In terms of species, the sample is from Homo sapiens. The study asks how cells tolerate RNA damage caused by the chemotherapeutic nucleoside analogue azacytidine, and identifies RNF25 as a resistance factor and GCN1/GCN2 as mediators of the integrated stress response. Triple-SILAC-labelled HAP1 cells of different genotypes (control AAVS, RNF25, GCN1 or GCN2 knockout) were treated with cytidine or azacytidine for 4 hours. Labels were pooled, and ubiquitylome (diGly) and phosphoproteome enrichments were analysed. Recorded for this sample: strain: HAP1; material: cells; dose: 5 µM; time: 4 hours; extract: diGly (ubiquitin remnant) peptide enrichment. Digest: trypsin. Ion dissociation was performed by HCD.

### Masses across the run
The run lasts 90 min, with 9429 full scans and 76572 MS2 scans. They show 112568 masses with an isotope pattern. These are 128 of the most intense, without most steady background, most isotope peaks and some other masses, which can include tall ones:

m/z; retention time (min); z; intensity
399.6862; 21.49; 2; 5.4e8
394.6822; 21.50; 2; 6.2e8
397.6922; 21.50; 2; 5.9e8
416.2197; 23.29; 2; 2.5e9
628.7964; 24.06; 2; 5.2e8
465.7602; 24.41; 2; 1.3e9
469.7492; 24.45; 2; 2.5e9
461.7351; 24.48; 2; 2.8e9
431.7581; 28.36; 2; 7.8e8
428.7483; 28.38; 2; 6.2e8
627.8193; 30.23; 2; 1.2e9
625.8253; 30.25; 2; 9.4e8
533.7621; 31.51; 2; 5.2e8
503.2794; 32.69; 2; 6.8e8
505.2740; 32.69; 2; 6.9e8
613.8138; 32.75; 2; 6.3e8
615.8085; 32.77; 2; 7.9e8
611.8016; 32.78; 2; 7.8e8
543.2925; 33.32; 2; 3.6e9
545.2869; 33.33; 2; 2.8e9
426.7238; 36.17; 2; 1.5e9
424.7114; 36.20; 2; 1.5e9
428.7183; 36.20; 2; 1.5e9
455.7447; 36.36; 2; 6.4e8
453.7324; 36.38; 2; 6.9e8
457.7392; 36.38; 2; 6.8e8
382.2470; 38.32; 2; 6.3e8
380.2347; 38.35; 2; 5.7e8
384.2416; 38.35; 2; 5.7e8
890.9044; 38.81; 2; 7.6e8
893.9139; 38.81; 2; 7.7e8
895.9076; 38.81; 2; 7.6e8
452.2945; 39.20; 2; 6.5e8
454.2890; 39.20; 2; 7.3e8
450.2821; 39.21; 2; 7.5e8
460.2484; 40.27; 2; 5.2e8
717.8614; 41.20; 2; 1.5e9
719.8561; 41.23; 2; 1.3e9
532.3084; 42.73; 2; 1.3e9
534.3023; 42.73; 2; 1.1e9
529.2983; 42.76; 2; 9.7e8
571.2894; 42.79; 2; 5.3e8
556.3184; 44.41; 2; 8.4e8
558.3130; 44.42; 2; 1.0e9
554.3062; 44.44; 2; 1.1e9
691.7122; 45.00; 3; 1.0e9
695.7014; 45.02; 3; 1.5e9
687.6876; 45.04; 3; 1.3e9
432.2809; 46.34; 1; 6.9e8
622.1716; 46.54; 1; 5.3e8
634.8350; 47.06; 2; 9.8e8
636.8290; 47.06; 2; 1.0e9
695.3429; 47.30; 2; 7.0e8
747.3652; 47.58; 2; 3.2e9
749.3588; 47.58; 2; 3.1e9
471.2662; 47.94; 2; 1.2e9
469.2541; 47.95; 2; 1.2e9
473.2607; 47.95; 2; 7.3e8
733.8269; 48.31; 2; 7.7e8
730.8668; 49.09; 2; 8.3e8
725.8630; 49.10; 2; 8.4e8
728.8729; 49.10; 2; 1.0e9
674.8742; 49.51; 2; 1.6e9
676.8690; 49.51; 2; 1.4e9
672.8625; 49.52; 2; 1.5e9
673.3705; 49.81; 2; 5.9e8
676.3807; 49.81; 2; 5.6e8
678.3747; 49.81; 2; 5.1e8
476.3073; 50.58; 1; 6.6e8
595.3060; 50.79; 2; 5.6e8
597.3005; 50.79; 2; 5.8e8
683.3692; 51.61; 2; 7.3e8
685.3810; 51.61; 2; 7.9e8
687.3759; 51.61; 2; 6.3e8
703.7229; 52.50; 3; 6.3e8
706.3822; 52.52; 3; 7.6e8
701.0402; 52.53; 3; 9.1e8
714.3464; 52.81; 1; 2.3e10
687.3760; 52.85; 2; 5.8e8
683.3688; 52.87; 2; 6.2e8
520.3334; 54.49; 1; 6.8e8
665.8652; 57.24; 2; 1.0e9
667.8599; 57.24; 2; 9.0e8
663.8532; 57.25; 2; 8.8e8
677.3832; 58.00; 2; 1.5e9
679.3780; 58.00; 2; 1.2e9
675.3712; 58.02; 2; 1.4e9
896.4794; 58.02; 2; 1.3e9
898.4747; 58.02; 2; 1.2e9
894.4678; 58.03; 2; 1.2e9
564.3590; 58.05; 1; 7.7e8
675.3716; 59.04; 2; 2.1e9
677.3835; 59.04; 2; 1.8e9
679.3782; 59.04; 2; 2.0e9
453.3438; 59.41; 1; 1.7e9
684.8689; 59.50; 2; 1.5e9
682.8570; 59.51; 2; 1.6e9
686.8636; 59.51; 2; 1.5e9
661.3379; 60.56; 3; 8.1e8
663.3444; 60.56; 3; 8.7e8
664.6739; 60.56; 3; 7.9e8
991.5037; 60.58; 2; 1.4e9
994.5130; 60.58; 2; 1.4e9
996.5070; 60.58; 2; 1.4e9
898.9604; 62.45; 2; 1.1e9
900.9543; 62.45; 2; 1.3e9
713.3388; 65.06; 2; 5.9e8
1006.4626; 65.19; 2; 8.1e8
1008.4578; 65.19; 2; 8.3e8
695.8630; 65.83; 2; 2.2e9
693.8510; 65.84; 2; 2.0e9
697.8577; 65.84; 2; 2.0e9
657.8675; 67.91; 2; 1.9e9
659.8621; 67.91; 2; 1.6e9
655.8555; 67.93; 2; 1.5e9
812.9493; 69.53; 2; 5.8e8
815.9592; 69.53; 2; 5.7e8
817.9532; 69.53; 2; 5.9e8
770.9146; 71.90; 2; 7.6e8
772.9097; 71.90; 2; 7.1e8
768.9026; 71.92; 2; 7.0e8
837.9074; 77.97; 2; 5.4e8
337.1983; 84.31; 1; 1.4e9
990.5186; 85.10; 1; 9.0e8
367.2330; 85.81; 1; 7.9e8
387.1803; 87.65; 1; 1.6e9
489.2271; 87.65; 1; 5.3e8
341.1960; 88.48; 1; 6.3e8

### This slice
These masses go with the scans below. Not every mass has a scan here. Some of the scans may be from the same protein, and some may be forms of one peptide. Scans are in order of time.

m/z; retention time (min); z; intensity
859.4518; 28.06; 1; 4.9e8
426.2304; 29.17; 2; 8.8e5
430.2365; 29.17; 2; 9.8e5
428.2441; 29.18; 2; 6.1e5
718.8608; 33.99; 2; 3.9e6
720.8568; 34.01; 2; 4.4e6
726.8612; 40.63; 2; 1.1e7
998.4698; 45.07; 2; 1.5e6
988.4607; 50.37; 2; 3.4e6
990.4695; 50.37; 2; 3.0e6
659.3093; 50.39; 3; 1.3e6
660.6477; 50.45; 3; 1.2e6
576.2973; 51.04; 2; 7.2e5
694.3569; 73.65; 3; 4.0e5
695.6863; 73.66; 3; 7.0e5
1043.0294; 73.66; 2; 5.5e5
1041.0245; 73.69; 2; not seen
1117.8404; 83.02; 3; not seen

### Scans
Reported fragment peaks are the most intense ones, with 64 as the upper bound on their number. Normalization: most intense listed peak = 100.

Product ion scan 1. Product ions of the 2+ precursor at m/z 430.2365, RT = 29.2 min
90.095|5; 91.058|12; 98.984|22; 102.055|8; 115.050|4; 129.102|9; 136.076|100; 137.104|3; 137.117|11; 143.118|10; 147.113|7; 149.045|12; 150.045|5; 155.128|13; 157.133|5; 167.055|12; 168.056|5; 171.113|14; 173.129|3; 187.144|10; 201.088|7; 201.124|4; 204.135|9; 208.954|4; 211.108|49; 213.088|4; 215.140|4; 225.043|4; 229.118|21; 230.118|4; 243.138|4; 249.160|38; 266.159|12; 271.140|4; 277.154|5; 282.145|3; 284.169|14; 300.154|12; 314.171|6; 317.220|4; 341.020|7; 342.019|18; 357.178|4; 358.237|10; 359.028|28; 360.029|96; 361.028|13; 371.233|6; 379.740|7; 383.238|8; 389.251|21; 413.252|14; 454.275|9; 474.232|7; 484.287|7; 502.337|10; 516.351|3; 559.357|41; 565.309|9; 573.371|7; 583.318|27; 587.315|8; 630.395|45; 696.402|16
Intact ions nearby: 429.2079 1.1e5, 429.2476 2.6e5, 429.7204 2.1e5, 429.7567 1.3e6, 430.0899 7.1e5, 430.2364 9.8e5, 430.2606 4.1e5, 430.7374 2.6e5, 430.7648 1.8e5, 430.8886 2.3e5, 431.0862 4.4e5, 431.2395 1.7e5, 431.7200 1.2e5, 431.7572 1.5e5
Putative IDs:
  YLEAVEK(+8.01) (0.99)
Fragment matches: 102.055: imm(E), 136.076: imm(Y), 137.117: y1-H2O, 155.128: y1, 249.160: a2, 266.159: y2-H2O, 277.154: b2, 282.145: EAV-H2O internal, 284.169: y2, 300.154: EAV internal, 314.171: LEA internal, 383.238: y3, 454.275: y4, 565.309: y5-H2O, 583.318: y5, 696.402: y6

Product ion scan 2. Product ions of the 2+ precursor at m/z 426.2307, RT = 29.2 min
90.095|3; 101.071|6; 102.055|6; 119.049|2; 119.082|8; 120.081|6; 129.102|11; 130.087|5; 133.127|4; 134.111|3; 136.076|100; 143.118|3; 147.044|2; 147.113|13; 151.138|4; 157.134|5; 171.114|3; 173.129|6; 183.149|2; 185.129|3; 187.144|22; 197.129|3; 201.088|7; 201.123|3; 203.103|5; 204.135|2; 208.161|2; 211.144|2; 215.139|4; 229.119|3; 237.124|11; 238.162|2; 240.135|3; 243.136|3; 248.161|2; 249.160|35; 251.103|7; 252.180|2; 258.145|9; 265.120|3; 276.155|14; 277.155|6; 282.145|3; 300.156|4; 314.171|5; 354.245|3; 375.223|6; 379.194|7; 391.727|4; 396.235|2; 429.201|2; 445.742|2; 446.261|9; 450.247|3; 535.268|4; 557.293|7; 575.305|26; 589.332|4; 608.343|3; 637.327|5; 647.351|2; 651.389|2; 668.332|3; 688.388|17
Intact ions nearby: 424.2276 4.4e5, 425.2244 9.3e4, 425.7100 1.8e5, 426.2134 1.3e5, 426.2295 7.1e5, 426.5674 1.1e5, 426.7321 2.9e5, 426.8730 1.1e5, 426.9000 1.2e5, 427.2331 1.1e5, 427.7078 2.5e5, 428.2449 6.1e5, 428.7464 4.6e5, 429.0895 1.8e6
Relative to scan 1, this peptide measures about 8.01 Da lighter. The peaks in common include that scan's b2. Moved by the same mass: scan 1's y1 to 147.113, y2 to 276.155, y3 to 375.223, y4 to 446.261, y5 to 575.305.
Putative IDs:
  YLEAVEK (0.99)
Fragment matches: 102.055: imm(E), 129.102: y1-H2O, 130.087: y1-NH3, 136.076: imm(Y), 143.118: AV-CO internal, 147.113: y1, 171.114: AV internal, 201.088: EA internal, 201.123: VE-CO internal, 215.139: LE-CO internal, 229.119: VE internal, 243.136: LE internal, 249.160: a2, 258.145: y2-H2O, 276.155: y2, 277.155: b2, 282.145: EAV-H2O internal, 300.156: EAV internal, 314.171: LEA internal, 375.223: y3, 429.201: EAVE internal, 446.261: y4, 557.293: y5-H2O, 575.305: y5, 688.388: y6

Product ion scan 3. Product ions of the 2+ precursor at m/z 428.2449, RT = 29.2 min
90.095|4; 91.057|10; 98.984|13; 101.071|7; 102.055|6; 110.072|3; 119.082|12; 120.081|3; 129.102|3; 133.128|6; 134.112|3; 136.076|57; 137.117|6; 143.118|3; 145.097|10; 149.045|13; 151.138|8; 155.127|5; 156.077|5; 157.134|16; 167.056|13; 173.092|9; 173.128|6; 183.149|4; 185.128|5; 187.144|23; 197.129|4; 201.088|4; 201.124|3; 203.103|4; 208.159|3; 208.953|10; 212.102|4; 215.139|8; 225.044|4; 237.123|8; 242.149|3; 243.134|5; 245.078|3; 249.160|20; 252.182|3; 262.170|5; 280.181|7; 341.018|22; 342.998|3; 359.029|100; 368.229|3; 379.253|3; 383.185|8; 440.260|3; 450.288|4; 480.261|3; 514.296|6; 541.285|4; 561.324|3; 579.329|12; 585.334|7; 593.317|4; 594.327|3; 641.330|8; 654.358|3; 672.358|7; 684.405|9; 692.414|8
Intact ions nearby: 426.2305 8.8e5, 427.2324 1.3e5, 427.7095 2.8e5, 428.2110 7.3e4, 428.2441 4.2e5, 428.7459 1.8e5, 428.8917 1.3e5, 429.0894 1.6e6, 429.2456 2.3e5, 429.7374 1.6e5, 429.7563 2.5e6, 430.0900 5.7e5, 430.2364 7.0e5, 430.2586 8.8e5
Compared with scan 2, the neutral mass is about 4.03 Da heavier. Shifted by that mass: that scan's y1 to 151.138, y2 to 280.181, y3 to 379.253, y4 to 450.288, y5 to 579.329.
Putative IDs:
  YLEAVEK(+4.03) (0.95)
Fragment matches: 102.055: imm(E), 133.128: y1-H2O, 134.112: y1-NH3, 136.076: imm(Y), 151.138: y1, 249.160: a2, 262.170: y2-H2O, 280.181: y2, 379.253: y3, 450.288: y4, 561.324: y5-H2O, 579.329: y5, 692.414: y6

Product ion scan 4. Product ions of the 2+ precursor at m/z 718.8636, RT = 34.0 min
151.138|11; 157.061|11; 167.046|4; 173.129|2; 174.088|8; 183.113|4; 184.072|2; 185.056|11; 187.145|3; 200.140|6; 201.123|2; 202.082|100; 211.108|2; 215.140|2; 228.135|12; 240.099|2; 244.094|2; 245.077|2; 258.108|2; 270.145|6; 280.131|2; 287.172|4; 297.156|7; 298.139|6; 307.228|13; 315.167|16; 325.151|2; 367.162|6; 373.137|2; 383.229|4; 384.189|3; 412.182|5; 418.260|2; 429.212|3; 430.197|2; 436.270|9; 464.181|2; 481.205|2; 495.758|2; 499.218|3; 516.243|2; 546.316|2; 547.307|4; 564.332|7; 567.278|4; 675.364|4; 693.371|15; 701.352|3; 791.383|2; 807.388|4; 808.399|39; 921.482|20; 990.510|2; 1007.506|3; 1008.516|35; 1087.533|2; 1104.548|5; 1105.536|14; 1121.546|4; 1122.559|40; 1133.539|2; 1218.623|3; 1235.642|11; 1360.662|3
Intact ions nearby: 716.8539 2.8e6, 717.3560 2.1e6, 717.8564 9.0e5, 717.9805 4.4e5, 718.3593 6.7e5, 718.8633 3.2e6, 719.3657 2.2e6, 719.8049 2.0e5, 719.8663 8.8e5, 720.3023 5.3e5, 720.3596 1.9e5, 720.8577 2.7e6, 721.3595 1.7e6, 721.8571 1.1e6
Putative IDs:
  SNLNSLDEQEGVK(+4.03) (0.99)
Fragment matches: 151.138: y1, 173.129: SL-CO internal, 174.088: a2, 183.113: SL-H2O internal, 184.072: b2-H2O, 185.056: b2-NH3, 200.140: NL-CO internal, 201.123: SL internal, 202.082: b2, 228.135: NL internal, 240.099: EQ-H2O internal, 245.077: DE internal, 258.108: EQ internal, 287.172: a3, 297.156: b3-H2O, 298.139: b3-NH3, 307.228: y3, 315.167: b3, 373.137: DEQ internal, 412.182: b4-NH3, 418.260: y4-H2O, 429.212: b4, 430.197: NSLD internal, 436.270: y4, 495.758: y9-H2O 2+, 499.218: b5-NH3, 516.243: b5, 546.316: y5-H2O, 547.307: y5-NH3, 564.332: y5, 675.364: y6-H2O, 693.371: y6, 808.399: y7, 921.482: y8, 990.510: y9-H2O, 1008.516: y9, 1104.548: y10-H2O, 1105.536: y10-NH3, 1122.559: y10, 1218.623: y11-NH3, 1235.642: y11

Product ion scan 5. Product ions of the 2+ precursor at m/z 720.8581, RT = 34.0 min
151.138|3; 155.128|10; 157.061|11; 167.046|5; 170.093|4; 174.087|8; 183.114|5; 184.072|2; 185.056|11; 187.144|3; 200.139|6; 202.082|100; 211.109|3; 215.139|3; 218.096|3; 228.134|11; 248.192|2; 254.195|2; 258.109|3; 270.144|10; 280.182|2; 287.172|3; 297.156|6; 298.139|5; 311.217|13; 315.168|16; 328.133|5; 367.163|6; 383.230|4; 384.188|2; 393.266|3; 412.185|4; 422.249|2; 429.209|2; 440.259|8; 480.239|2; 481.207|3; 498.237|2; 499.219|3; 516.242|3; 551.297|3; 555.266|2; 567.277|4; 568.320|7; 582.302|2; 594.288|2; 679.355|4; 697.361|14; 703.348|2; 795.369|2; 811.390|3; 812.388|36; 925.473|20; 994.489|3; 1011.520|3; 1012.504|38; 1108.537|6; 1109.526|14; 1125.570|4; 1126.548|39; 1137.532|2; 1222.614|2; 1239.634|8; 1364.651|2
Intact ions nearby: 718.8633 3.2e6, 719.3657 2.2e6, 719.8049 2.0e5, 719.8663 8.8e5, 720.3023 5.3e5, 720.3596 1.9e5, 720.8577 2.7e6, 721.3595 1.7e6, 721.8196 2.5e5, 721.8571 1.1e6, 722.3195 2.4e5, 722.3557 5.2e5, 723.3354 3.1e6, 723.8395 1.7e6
Relative to scan 4, the neutral mass is about 3.99 Da heavier. Recurring here: scan 4's b2, b3, b4 and b5. Shifted by that mass: that scan's y1 to 155.128, y3 to 311.217, y4 to 440.259, y5 to 568.320, y6 to 697.361.
Putative IDs:
  SNLNSLDEQEGVK(+8.01) (0.99)
Fragment matches: 155.128: y1, 174.087: a2, 184.072: b2-H2O, 185.056: b2-NH3, 200.139: NL-CO internal, 202.082: b2, 228.134: NL internal, 254.195: y2, 258.109: EQ internal, 287.172: a3, 297.156: b3-H2O, 298.139: b3-NH3, 311.217: y3, 315.168: b3, 412.185: b4-NH3, 422.249: y4-H2O, 429.209: b4, 440.259: y4, 499.219: b5-NH3, 516.242: b5, 551.297: y5-NH3, 555.266: y10-NH3 2+, 568.320: y5, 679.355: y6-H2O, 697.361: y6, 795.369: y7-NH3, 812.388: y7, 925.473: y8, 994.489: y9-H2O, 1012.504: y9, 1108.537: y10-H2O, 1109.526: y10-NH3, 1126.548: y10, 1222.614: y11-NH3, 1239.634: y11

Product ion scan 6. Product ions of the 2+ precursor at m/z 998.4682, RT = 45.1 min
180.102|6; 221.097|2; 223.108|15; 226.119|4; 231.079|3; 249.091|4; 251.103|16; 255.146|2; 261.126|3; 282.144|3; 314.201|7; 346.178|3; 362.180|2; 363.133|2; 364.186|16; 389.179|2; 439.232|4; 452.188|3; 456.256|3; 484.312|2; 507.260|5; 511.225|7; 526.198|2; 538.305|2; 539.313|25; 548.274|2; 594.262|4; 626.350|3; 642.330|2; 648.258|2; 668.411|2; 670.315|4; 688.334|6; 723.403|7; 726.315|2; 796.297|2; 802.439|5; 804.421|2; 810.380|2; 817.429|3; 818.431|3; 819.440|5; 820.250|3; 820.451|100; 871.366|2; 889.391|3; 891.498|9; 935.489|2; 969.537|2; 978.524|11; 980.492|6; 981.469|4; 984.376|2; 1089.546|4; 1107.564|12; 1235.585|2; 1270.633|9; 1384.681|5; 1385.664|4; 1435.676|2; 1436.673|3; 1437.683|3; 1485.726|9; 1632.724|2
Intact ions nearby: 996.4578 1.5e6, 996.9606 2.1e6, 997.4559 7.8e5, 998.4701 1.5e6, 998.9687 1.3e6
Putative IDs:
  SYLM(+15.99)TNYESAPPSPQYK(+4.03) (0.99)
Fragment matches: 221.097: M(+15.99)T-CO internal, 223.108: a2, 226.119: PQ internal, 231.079: M(+15.99)T-H2O internal, 249.091: M(+15.99)T internal, 251.103: b2, 261.126: LM(+15.99) internal, 282.144: PPS internal, 314.201: y2, 346.178: b3-H2O, 363.133: M(+15.99)TN internal, 364.186: b3, 507.260: PPSPQ internal, 511.225: b4, 526.198: M(+15.99)TNY internal, 539.313: y4, 548.274: b5-CH4SO, 594.262: b5-H2O, 626.350: y5, 723.403: y6, 726.315: b6, 802.439: y7-H2O, 820.451: y7, 871.366: b7-H2O, 889.391: b7, 891.498: y8, 978.524: y9, 1089.546: y10-H2O, 1107.564: y10, 1270.633: y11, 1384.681: y12, 1485.726: y13

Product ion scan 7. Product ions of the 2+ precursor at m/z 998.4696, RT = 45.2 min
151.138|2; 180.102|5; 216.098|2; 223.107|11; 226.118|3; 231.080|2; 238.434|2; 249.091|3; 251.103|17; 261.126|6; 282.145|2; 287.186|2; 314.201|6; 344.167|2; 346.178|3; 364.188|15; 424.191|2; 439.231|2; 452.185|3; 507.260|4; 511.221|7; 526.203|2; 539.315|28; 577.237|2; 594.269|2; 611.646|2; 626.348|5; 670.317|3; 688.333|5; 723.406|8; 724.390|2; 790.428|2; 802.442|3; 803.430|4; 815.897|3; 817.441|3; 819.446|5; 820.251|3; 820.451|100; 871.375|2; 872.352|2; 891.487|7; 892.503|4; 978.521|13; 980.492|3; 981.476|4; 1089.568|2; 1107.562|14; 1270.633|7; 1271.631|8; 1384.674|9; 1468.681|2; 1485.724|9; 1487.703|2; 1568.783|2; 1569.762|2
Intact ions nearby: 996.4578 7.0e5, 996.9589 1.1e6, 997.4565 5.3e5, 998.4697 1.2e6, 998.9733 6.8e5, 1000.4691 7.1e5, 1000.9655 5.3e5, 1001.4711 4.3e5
The same precursor as scan 6 and at about the same time. The peaks in common include that scan's y6, y7, y8, y9, y10, y11, y12 and y13.
Putative IDs:
  SYLM(+15.99)TNYESAPPSPQYK(+4.03) (0.99)
Fragment matches: 151.138: y1, 216.098: TN internal, 223.107: a2, 226.118: PQ internal, 231.080: M(+15.99)T-H2O internal, 249.091: M(+15.99)T internal, 251.103: b2, 261.126: LM(+15.99) internal, 282.145: PPS internal, 314.201: y2, 346.178: b3-H2O, 364.188: b3, 424.191: YLM(+15.99) internal, 507.260: PPSPQ internal, 511.221: b4, 539.315: y4, 594.269: b5-H2O, 626.348: y5, 670.317: PPSPQY internal, 723.406: y6, 802.442: y7-H2O, 803.430: y7-NH3, 820.451: y7, 871.375: b7-H2O, 872.352: b7-NH3, 891.487: y8, 978.521: y9, 1089.568: y10-H2O, 1107.562: y10, 1270.633: y11, 1271.631: y11 isotope, 1384.674: y12, 1468.681: y13-NH3, 1485.724: y13

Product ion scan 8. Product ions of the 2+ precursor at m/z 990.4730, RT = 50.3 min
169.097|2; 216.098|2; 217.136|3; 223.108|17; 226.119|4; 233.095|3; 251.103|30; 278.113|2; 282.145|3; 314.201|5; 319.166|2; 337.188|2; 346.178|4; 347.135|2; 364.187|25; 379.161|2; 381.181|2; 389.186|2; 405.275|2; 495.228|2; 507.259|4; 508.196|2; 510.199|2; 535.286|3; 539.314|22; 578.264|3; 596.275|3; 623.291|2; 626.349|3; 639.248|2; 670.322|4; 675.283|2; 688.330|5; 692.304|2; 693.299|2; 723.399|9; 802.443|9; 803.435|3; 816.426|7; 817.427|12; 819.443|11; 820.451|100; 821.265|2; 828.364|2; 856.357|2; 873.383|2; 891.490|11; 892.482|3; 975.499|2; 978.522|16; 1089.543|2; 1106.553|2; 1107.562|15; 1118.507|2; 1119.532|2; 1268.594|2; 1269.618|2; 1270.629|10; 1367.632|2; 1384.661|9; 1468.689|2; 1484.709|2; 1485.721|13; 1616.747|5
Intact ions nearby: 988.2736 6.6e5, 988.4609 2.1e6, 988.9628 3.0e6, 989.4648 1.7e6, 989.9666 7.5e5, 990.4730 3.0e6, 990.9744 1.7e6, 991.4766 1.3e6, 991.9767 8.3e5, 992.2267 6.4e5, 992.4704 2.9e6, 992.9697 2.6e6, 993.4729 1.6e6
Relative to scan 6, the neutral mass is about 15.99 Da lighter. Shared peaks include that scan's y6, y7, y8, y9, y10, y11, y12 and y13. Moved by the same mass: scan 6's b4 to 495.228, b7 to 873.383.
Putative IDs:
  SYLMTNYESAPPSPQYK(+4.03) (0.99)
Fragment matches: 169.097: AP internal, 216.098: TN internal, 223.108: a2, 226.119: PQ internal, 233.095: b2-H2O, 251.103: b2, 278.113: NY internal, 282.145: PPS internal, 314.201: y2, 346.178: b3-H2O, 364.187: b3, 379.161: TNY internal, 495.228: b4, 507.259: PPSPQ internal, 510.199: MTNY internal, 539.314: y4, 578.264: b5-H2O, 596.275: b5, 626.349: y5, 670.322: PPSPQY internal, 692.304: b6-H2O, 693.299: b6-NH3, 723.399: y6, 802.443: y7-H2O, 820.451: y7, 856.357: b7-NH3, 873.383: b7, 891.490: y8, 978.522: y9, 1089.543: y10-H2O, 1107.562: y10, 1270.629: y11, 1367.632: y12-NH3, 1384.661: y12, 1468.689: y13-NH3, 1485.721: y13, 1616.747: y14

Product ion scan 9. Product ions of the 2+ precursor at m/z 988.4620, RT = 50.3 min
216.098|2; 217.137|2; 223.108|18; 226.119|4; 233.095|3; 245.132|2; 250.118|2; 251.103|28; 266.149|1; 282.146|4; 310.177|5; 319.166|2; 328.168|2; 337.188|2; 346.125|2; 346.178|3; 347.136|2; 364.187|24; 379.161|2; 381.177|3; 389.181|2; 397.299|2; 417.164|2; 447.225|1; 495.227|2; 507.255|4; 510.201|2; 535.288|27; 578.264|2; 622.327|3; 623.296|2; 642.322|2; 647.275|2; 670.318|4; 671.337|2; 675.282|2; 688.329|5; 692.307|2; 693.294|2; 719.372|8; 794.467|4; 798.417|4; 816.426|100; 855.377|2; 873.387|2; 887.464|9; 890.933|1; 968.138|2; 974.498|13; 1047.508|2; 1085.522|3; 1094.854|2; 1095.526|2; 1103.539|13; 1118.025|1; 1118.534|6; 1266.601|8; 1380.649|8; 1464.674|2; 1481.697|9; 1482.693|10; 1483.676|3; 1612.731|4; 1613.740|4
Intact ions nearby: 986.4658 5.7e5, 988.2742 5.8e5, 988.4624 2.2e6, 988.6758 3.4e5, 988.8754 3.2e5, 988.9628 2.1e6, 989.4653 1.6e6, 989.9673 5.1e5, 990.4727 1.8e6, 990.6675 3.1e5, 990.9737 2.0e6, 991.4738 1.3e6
Compared with scan 8, this peptide measures about 4.02 Da lighter. Shared peaks include scan 8's b2, b3, b4 and b7. Shifted by that mass: that scan's y2 to 310.177, y4 to 535.288, y6 to 719.372, y7 to 816.426, y8 to 887.464.
Putative IDs:
  SYLMTNYESAPPSPQYK (0.99)
Fragment matches: 216.098: TN internal, 217.137: LM-CO internal, 223.108: a2, 226.119: PQ internal, 233.095: b2-H2O, 245.132: LM internal, 251.103: b2, 266.149: APP internal, 282.146: PPS internal, 310.177: y2, 346.178: b3-H2O, 347.136: MTN internal, 364.187: b3, 379.161: TNY internal, 389.181: PQY internal, 495.227: b4, 507.255: PPSPQ internal, 510.201: MTNY internal, 535.288: y4, 578.264: b5-H2O, 670.318: PPSPQY internal, 692.307: b6-H2O, 693.294: b6-NH3, 719.372: y6, 798.417: y7-H2O, 816.426: y7, 855.377: b7-H2O, 873.387: b7, 887.464: y8, 974.498: y9, 1085.522: y10-H2O, 1103.539: y10, 1266.601: y11, 1380.649: y12, 1464.674: y13-NH3, 1481.697: y13, 1482.693: y13 isotope, 1612.731: y14, 1613.740: y14 isotope

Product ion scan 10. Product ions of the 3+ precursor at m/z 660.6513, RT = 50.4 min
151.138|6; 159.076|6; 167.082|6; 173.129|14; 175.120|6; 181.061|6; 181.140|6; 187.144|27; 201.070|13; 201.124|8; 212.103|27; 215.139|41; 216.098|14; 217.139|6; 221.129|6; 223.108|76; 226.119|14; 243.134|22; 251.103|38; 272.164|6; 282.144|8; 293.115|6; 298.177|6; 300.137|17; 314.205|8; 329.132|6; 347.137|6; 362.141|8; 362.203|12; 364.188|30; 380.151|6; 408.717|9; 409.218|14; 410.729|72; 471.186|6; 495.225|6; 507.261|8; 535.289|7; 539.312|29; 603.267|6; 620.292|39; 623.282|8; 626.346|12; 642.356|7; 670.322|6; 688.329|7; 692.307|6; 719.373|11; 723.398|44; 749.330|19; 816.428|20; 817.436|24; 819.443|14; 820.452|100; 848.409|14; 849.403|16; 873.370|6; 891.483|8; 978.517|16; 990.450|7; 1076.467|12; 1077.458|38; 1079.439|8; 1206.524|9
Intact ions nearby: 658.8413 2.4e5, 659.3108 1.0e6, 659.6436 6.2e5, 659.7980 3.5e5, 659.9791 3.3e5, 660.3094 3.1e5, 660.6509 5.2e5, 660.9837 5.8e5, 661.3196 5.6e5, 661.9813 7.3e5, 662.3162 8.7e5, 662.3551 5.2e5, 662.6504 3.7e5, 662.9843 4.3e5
The same neutral mass as scan 8, at another charge and at about the same time. Recurring here: that scan's b4, y2, y4, y5, y6, y7, y8 and y9.
Putative IDs:
  SYLMTNYESAPPSPQYK(+4.03) (0.99)
Fragment matches: 151.138: y1, 159.076: SA internal, 216.098: TN internal, 223.108: a2, 226.119: PQ internal, 251.103: b2, 282.144: PPS internal, 293.115: YE internal, 314.205: y2, 347.137: MTN internal, 362.203: y6 2+, 364.188: b3, 410.729: y7 2+, 495.225: b4, 539.312: y4, 626.346: y5, 670.322: PPSPQY internal, 692.307: b6-H2O, 723.398: y6, 820.452: y7, 891.483: y8, 978.517: y9

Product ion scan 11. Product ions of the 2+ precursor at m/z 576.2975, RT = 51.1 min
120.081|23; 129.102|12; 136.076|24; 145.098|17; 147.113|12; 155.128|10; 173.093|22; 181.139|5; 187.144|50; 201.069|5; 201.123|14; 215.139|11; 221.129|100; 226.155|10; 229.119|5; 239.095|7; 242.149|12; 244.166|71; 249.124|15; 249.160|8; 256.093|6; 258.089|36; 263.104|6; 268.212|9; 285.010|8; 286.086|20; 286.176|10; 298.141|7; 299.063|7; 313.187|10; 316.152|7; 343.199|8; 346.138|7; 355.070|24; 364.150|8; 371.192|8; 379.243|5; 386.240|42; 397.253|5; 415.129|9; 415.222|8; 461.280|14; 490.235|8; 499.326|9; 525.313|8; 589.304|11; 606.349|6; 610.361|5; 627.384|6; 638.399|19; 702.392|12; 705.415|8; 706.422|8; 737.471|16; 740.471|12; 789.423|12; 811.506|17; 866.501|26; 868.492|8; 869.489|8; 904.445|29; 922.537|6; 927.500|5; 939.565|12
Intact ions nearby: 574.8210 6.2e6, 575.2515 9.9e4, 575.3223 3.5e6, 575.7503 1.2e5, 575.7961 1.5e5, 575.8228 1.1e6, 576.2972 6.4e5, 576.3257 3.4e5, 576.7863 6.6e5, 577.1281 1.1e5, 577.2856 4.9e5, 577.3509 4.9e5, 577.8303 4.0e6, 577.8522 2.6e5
Putative IDs:
  GC[+125.0477]EVIQEIK[+8.0142] (0.90)
Fragment matches: 155.128: y1, 258.089: a2, 268.212: y2, 286.086: b2, 379.243: y3-H2O, 397.253: y3, 415.129: b3, 525.313: y4, 638.399: y5, 737.471: y6, 866.501: y7

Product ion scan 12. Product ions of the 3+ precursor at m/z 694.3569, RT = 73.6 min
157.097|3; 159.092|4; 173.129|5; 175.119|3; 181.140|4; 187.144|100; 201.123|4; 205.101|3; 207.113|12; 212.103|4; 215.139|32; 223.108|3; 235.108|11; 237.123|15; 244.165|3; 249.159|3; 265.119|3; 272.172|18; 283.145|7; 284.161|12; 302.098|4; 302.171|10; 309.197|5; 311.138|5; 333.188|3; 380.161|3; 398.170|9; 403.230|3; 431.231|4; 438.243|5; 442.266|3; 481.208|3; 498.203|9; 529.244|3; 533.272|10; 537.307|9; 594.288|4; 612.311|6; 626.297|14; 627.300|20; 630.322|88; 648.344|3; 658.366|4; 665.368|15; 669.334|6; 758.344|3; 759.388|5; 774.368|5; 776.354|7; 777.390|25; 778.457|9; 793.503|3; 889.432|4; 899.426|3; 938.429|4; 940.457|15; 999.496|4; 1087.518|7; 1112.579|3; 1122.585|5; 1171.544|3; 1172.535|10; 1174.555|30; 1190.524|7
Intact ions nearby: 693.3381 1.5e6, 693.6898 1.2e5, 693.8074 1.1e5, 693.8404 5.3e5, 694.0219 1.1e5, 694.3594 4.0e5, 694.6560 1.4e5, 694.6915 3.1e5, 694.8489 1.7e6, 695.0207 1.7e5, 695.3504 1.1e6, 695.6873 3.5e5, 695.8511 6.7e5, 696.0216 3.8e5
Putative IDs:
  TPETAEFLGEDLLQVEQR(+6.02) (0.90)
Fragment matches: 181.140: y1, 309.197: y2, 333.188: y5 2+, 438.243: y3, 537.307: y4, 648.344: y5-NH3, 665.368: y5, 758.344: b7-H2O, 776.354: b7, 778.457: y6, 889.432: b8, 1190.524: b11

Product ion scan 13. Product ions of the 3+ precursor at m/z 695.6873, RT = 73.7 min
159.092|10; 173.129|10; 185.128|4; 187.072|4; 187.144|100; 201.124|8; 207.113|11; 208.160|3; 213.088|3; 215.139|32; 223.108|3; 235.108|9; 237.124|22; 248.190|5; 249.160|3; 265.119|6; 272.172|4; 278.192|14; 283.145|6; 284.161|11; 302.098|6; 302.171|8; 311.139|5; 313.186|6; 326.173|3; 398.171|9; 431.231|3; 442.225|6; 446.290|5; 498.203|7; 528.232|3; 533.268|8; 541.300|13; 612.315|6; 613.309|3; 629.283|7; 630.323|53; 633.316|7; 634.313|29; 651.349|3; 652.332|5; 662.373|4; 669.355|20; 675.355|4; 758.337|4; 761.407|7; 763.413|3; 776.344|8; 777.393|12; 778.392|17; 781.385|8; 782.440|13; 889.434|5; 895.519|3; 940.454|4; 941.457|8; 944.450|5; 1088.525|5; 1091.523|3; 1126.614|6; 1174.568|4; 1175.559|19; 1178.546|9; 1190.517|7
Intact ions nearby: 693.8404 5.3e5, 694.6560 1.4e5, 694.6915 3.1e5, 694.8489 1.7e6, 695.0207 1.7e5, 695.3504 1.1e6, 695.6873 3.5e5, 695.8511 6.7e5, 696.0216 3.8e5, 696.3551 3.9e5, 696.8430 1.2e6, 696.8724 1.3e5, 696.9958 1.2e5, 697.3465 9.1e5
Relative to scan 12, this peptide measures about 3.99 Da heavier. Recurring here: scan 12's b7, b8 and b11. Shifted by that mass: that scan's y1 to 185.128, y2 to 313.186, y3 to 442.225, y4 to 541.300, y5 to 669.355.
Putative IDs:
  TPETAEFLGEDLLQVEQR(+10.01) (0.99)
Fragment matches: 185.128: y1, 313.186: y2, 326.173: y5-H2O 2+, 442.225: y3, 541.300: y4, 629.283: b6, 651.349: y5-H2O, 652.332: y5-NH3, 669.355: y5, 758.337: b7-H2O, 776.344: b7, 782.440: y6, 889.434: b8, 895.519: y7, 1190.517: b11

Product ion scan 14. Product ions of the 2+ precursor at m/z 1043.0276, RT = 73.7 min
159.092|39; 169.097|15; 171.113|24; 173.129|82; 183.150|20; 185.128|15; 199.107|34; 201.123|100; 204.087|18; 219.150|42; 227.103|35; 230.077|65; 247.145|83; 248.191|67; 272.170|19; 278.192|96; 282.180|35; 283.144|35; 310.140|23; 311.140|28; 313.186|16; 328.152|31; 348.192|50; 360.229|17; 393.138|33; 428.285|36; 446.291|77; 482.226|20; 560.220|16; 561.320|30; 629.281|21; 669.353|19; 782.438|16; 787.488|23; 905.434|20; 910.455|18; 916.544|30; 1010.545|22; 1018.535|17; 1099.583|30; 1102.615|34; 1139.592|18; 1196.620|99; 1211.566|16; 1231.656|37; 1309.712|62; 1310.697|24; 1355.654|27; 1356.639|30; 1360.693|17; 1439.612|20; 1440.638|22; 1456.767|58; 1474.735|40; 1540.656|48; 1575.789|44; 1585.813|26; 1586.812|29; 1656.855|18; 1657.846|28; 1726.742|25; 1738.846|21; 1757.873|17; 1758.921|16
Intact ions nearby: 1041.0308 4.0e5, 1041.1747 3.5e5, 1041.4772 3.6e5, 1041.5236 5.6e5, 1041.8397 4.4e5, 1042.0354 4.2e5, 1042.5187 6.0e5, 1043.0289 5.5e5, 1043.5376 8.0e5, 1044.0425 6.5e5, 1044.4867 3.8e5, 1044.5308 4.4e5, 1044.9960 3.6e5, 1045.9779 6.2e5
Same neutral mass as scan 13, at another charge and at about the same time. Shared peaks include that scan's b6, y1, y2, y5 and y6.
Putative IDs:
  TPETAEFLGEDLLQVEQR(+10.01) (0.99)
Fragment matches: 171.113: a2, 185.128: y1, 199.107: b2, 310.140: b3-H2O, 313.186: y2, 328.152: b3, 482.226: b5-H2O, 629.281: b6, 669.353: y5, 782.438: y6, 1010.545: y8, 1139.592: y9, 1196.620: y10, 1309.712: y11, 1456.767: y12, 1585.813: y13, 1586.812: y13 isotope, 1656.855: y14, 1657.846: y14 isotope, 1757.873: y15

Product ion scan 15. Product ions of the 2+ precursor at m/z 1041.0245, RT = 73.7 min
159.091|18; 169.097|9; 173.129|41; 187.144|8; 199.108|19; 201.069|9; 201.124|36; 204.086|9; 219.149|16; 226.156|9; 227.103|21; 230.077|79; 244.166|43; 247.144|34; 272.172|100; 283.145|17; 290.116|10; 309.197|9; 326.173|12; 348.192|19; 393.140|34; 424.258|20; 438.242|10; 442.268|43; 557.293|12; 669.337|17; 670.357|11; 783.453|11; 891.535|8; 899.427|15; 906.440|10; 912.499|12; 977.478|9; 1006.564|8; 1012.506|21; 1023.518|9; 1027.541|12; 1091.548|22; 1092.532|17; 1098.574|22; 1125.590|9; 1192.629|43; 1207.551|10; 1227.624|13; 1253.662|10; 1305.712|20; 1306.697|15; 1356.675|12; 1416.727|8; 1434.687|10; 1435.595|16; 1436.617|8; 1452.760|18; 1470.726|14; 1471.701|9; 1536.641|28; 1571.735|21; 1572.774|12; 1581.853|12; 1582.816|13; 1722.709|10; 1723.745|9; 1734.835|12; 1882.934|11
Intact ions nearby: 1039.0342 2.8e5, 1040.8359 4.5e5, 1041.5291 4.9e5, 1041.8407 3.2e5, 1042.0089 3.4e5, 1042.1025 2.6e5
Against scan 14, the neutral mass is about 4.01 Da lighter. Shared peaks include that scan's b2. Shifted by that mass: scan 14's y10 to 1192.629, y11 to 1305.712.
Putative IDs:
  TPETAEFLGEDLLQVEQR(+6.02) (0.90)
Fragment matches: 199.108: b2, 309.197: y2, 438.242: y3, 891.535: y7, 1006.564: y8, 1192.629: y10, 1305.712: y11, 1882.934: y16

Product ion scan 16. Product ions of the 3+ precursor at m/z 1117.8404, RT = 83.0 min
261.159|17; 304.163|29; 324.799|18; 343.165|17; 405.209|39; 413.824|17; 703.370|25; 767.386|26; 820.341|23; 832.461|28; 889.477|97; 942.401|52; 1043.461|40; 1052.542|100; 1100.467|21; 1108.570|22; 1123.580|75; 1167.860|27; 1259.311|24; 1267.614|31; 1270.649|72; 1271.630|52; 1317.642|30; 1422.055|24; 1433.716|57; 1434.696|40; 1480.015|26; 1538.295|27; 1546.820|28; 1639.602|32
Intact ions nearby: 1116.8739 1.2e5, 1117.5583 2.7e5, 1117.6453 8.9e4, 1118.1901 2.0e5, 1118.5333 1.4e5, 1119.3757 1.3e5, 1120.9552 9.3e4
Putative IDs:
  NSGC[+125.0477]K[+114.0429]DVTGPDEESFLYFAYGSNLLTER (0.90)
Fragment matches: 304.163: y2, 405.209: y3, 832.461: y7, 889.477: y8, 1052.542: y9, 1123.580: y10, 1270.649: y11, 1433.716: y12

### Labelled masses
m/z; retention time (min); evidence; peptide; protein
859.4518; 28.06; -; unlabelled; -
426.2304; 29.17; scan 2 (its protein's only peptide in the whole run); YLEAVEK; RO60 (rests on one peptide)
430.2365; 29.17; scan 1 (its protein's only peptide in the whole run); YLEAVEK(+8.01); RO60 (rests on one peptide)
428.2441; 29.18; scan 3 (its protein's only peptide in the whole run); YLEAVEK(+4.03); RO60 (rests on one peptide)
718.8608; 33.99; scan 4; SNLNSLDEQEGVK(+4.03); GGCT
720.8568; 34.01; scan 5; SNLNSLDEQEGVK(+8.01); GGCT
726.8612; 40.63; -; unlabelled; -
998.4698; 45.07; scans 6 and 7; SYLM(+15.99)TNYESAPPSPQYK(+4.03); GGCT
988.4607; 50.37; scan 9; SYLMTNYESAPPSPQYK; GGCT
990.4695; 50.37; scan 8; SYLMTNYESAPPSPQYK(+4.03); GGCT
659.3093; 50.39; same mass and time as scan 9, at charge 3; SYLMTNYESAPPSPQYK; GGCT
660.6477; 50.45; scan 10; SYLMTNYESAPPSPQYK(+4.03); GGCT
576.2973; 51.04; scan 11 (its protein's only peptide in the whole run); GC[+125.0477]EVIQEIK[+8.0142]; RO60 (rests on one peptide)
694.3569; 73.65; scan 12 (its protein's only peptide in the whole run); TPETAEFLGEDLLQVEQR(+6.02); SH3BP1 (rests on one peptide)
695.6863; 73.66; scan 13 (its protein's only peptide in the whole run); TPETAEFLGEDLLQVEQR(+10.01); SH3BP1 (rests on one peptide)
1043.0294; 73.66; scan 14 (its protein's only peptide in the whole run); TPETAEFLGEDLLQVEQR(+10.01); SH3BP1 (rests on one peptide)
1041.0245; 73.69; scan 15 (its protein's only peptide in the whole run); TPETAEFLGEDLLQVEQR(+6.02); SH3BP1 (rests on one peptide)
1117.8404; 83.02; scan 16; NSGC[+125.0477]K[+114.0429]DVTGPDEESFLYFAYGSNLLTER; GGCT

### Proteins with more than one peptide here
- Scans 1, 2, 3 and 11: 2 peptides of RNA-binding protein RO60 (RO60, P10155). These scans cover residues 70-78 and 228-234 of its 538 residues.
- Scans 4, 5, 6, 7, 8, 9, 10 and 16: 3 peptides of Gamma-glutamylcyclotransferase (GGCT, O75223). These scans cover residues 3-30, 89-101 and 124-140 of its 188 residues.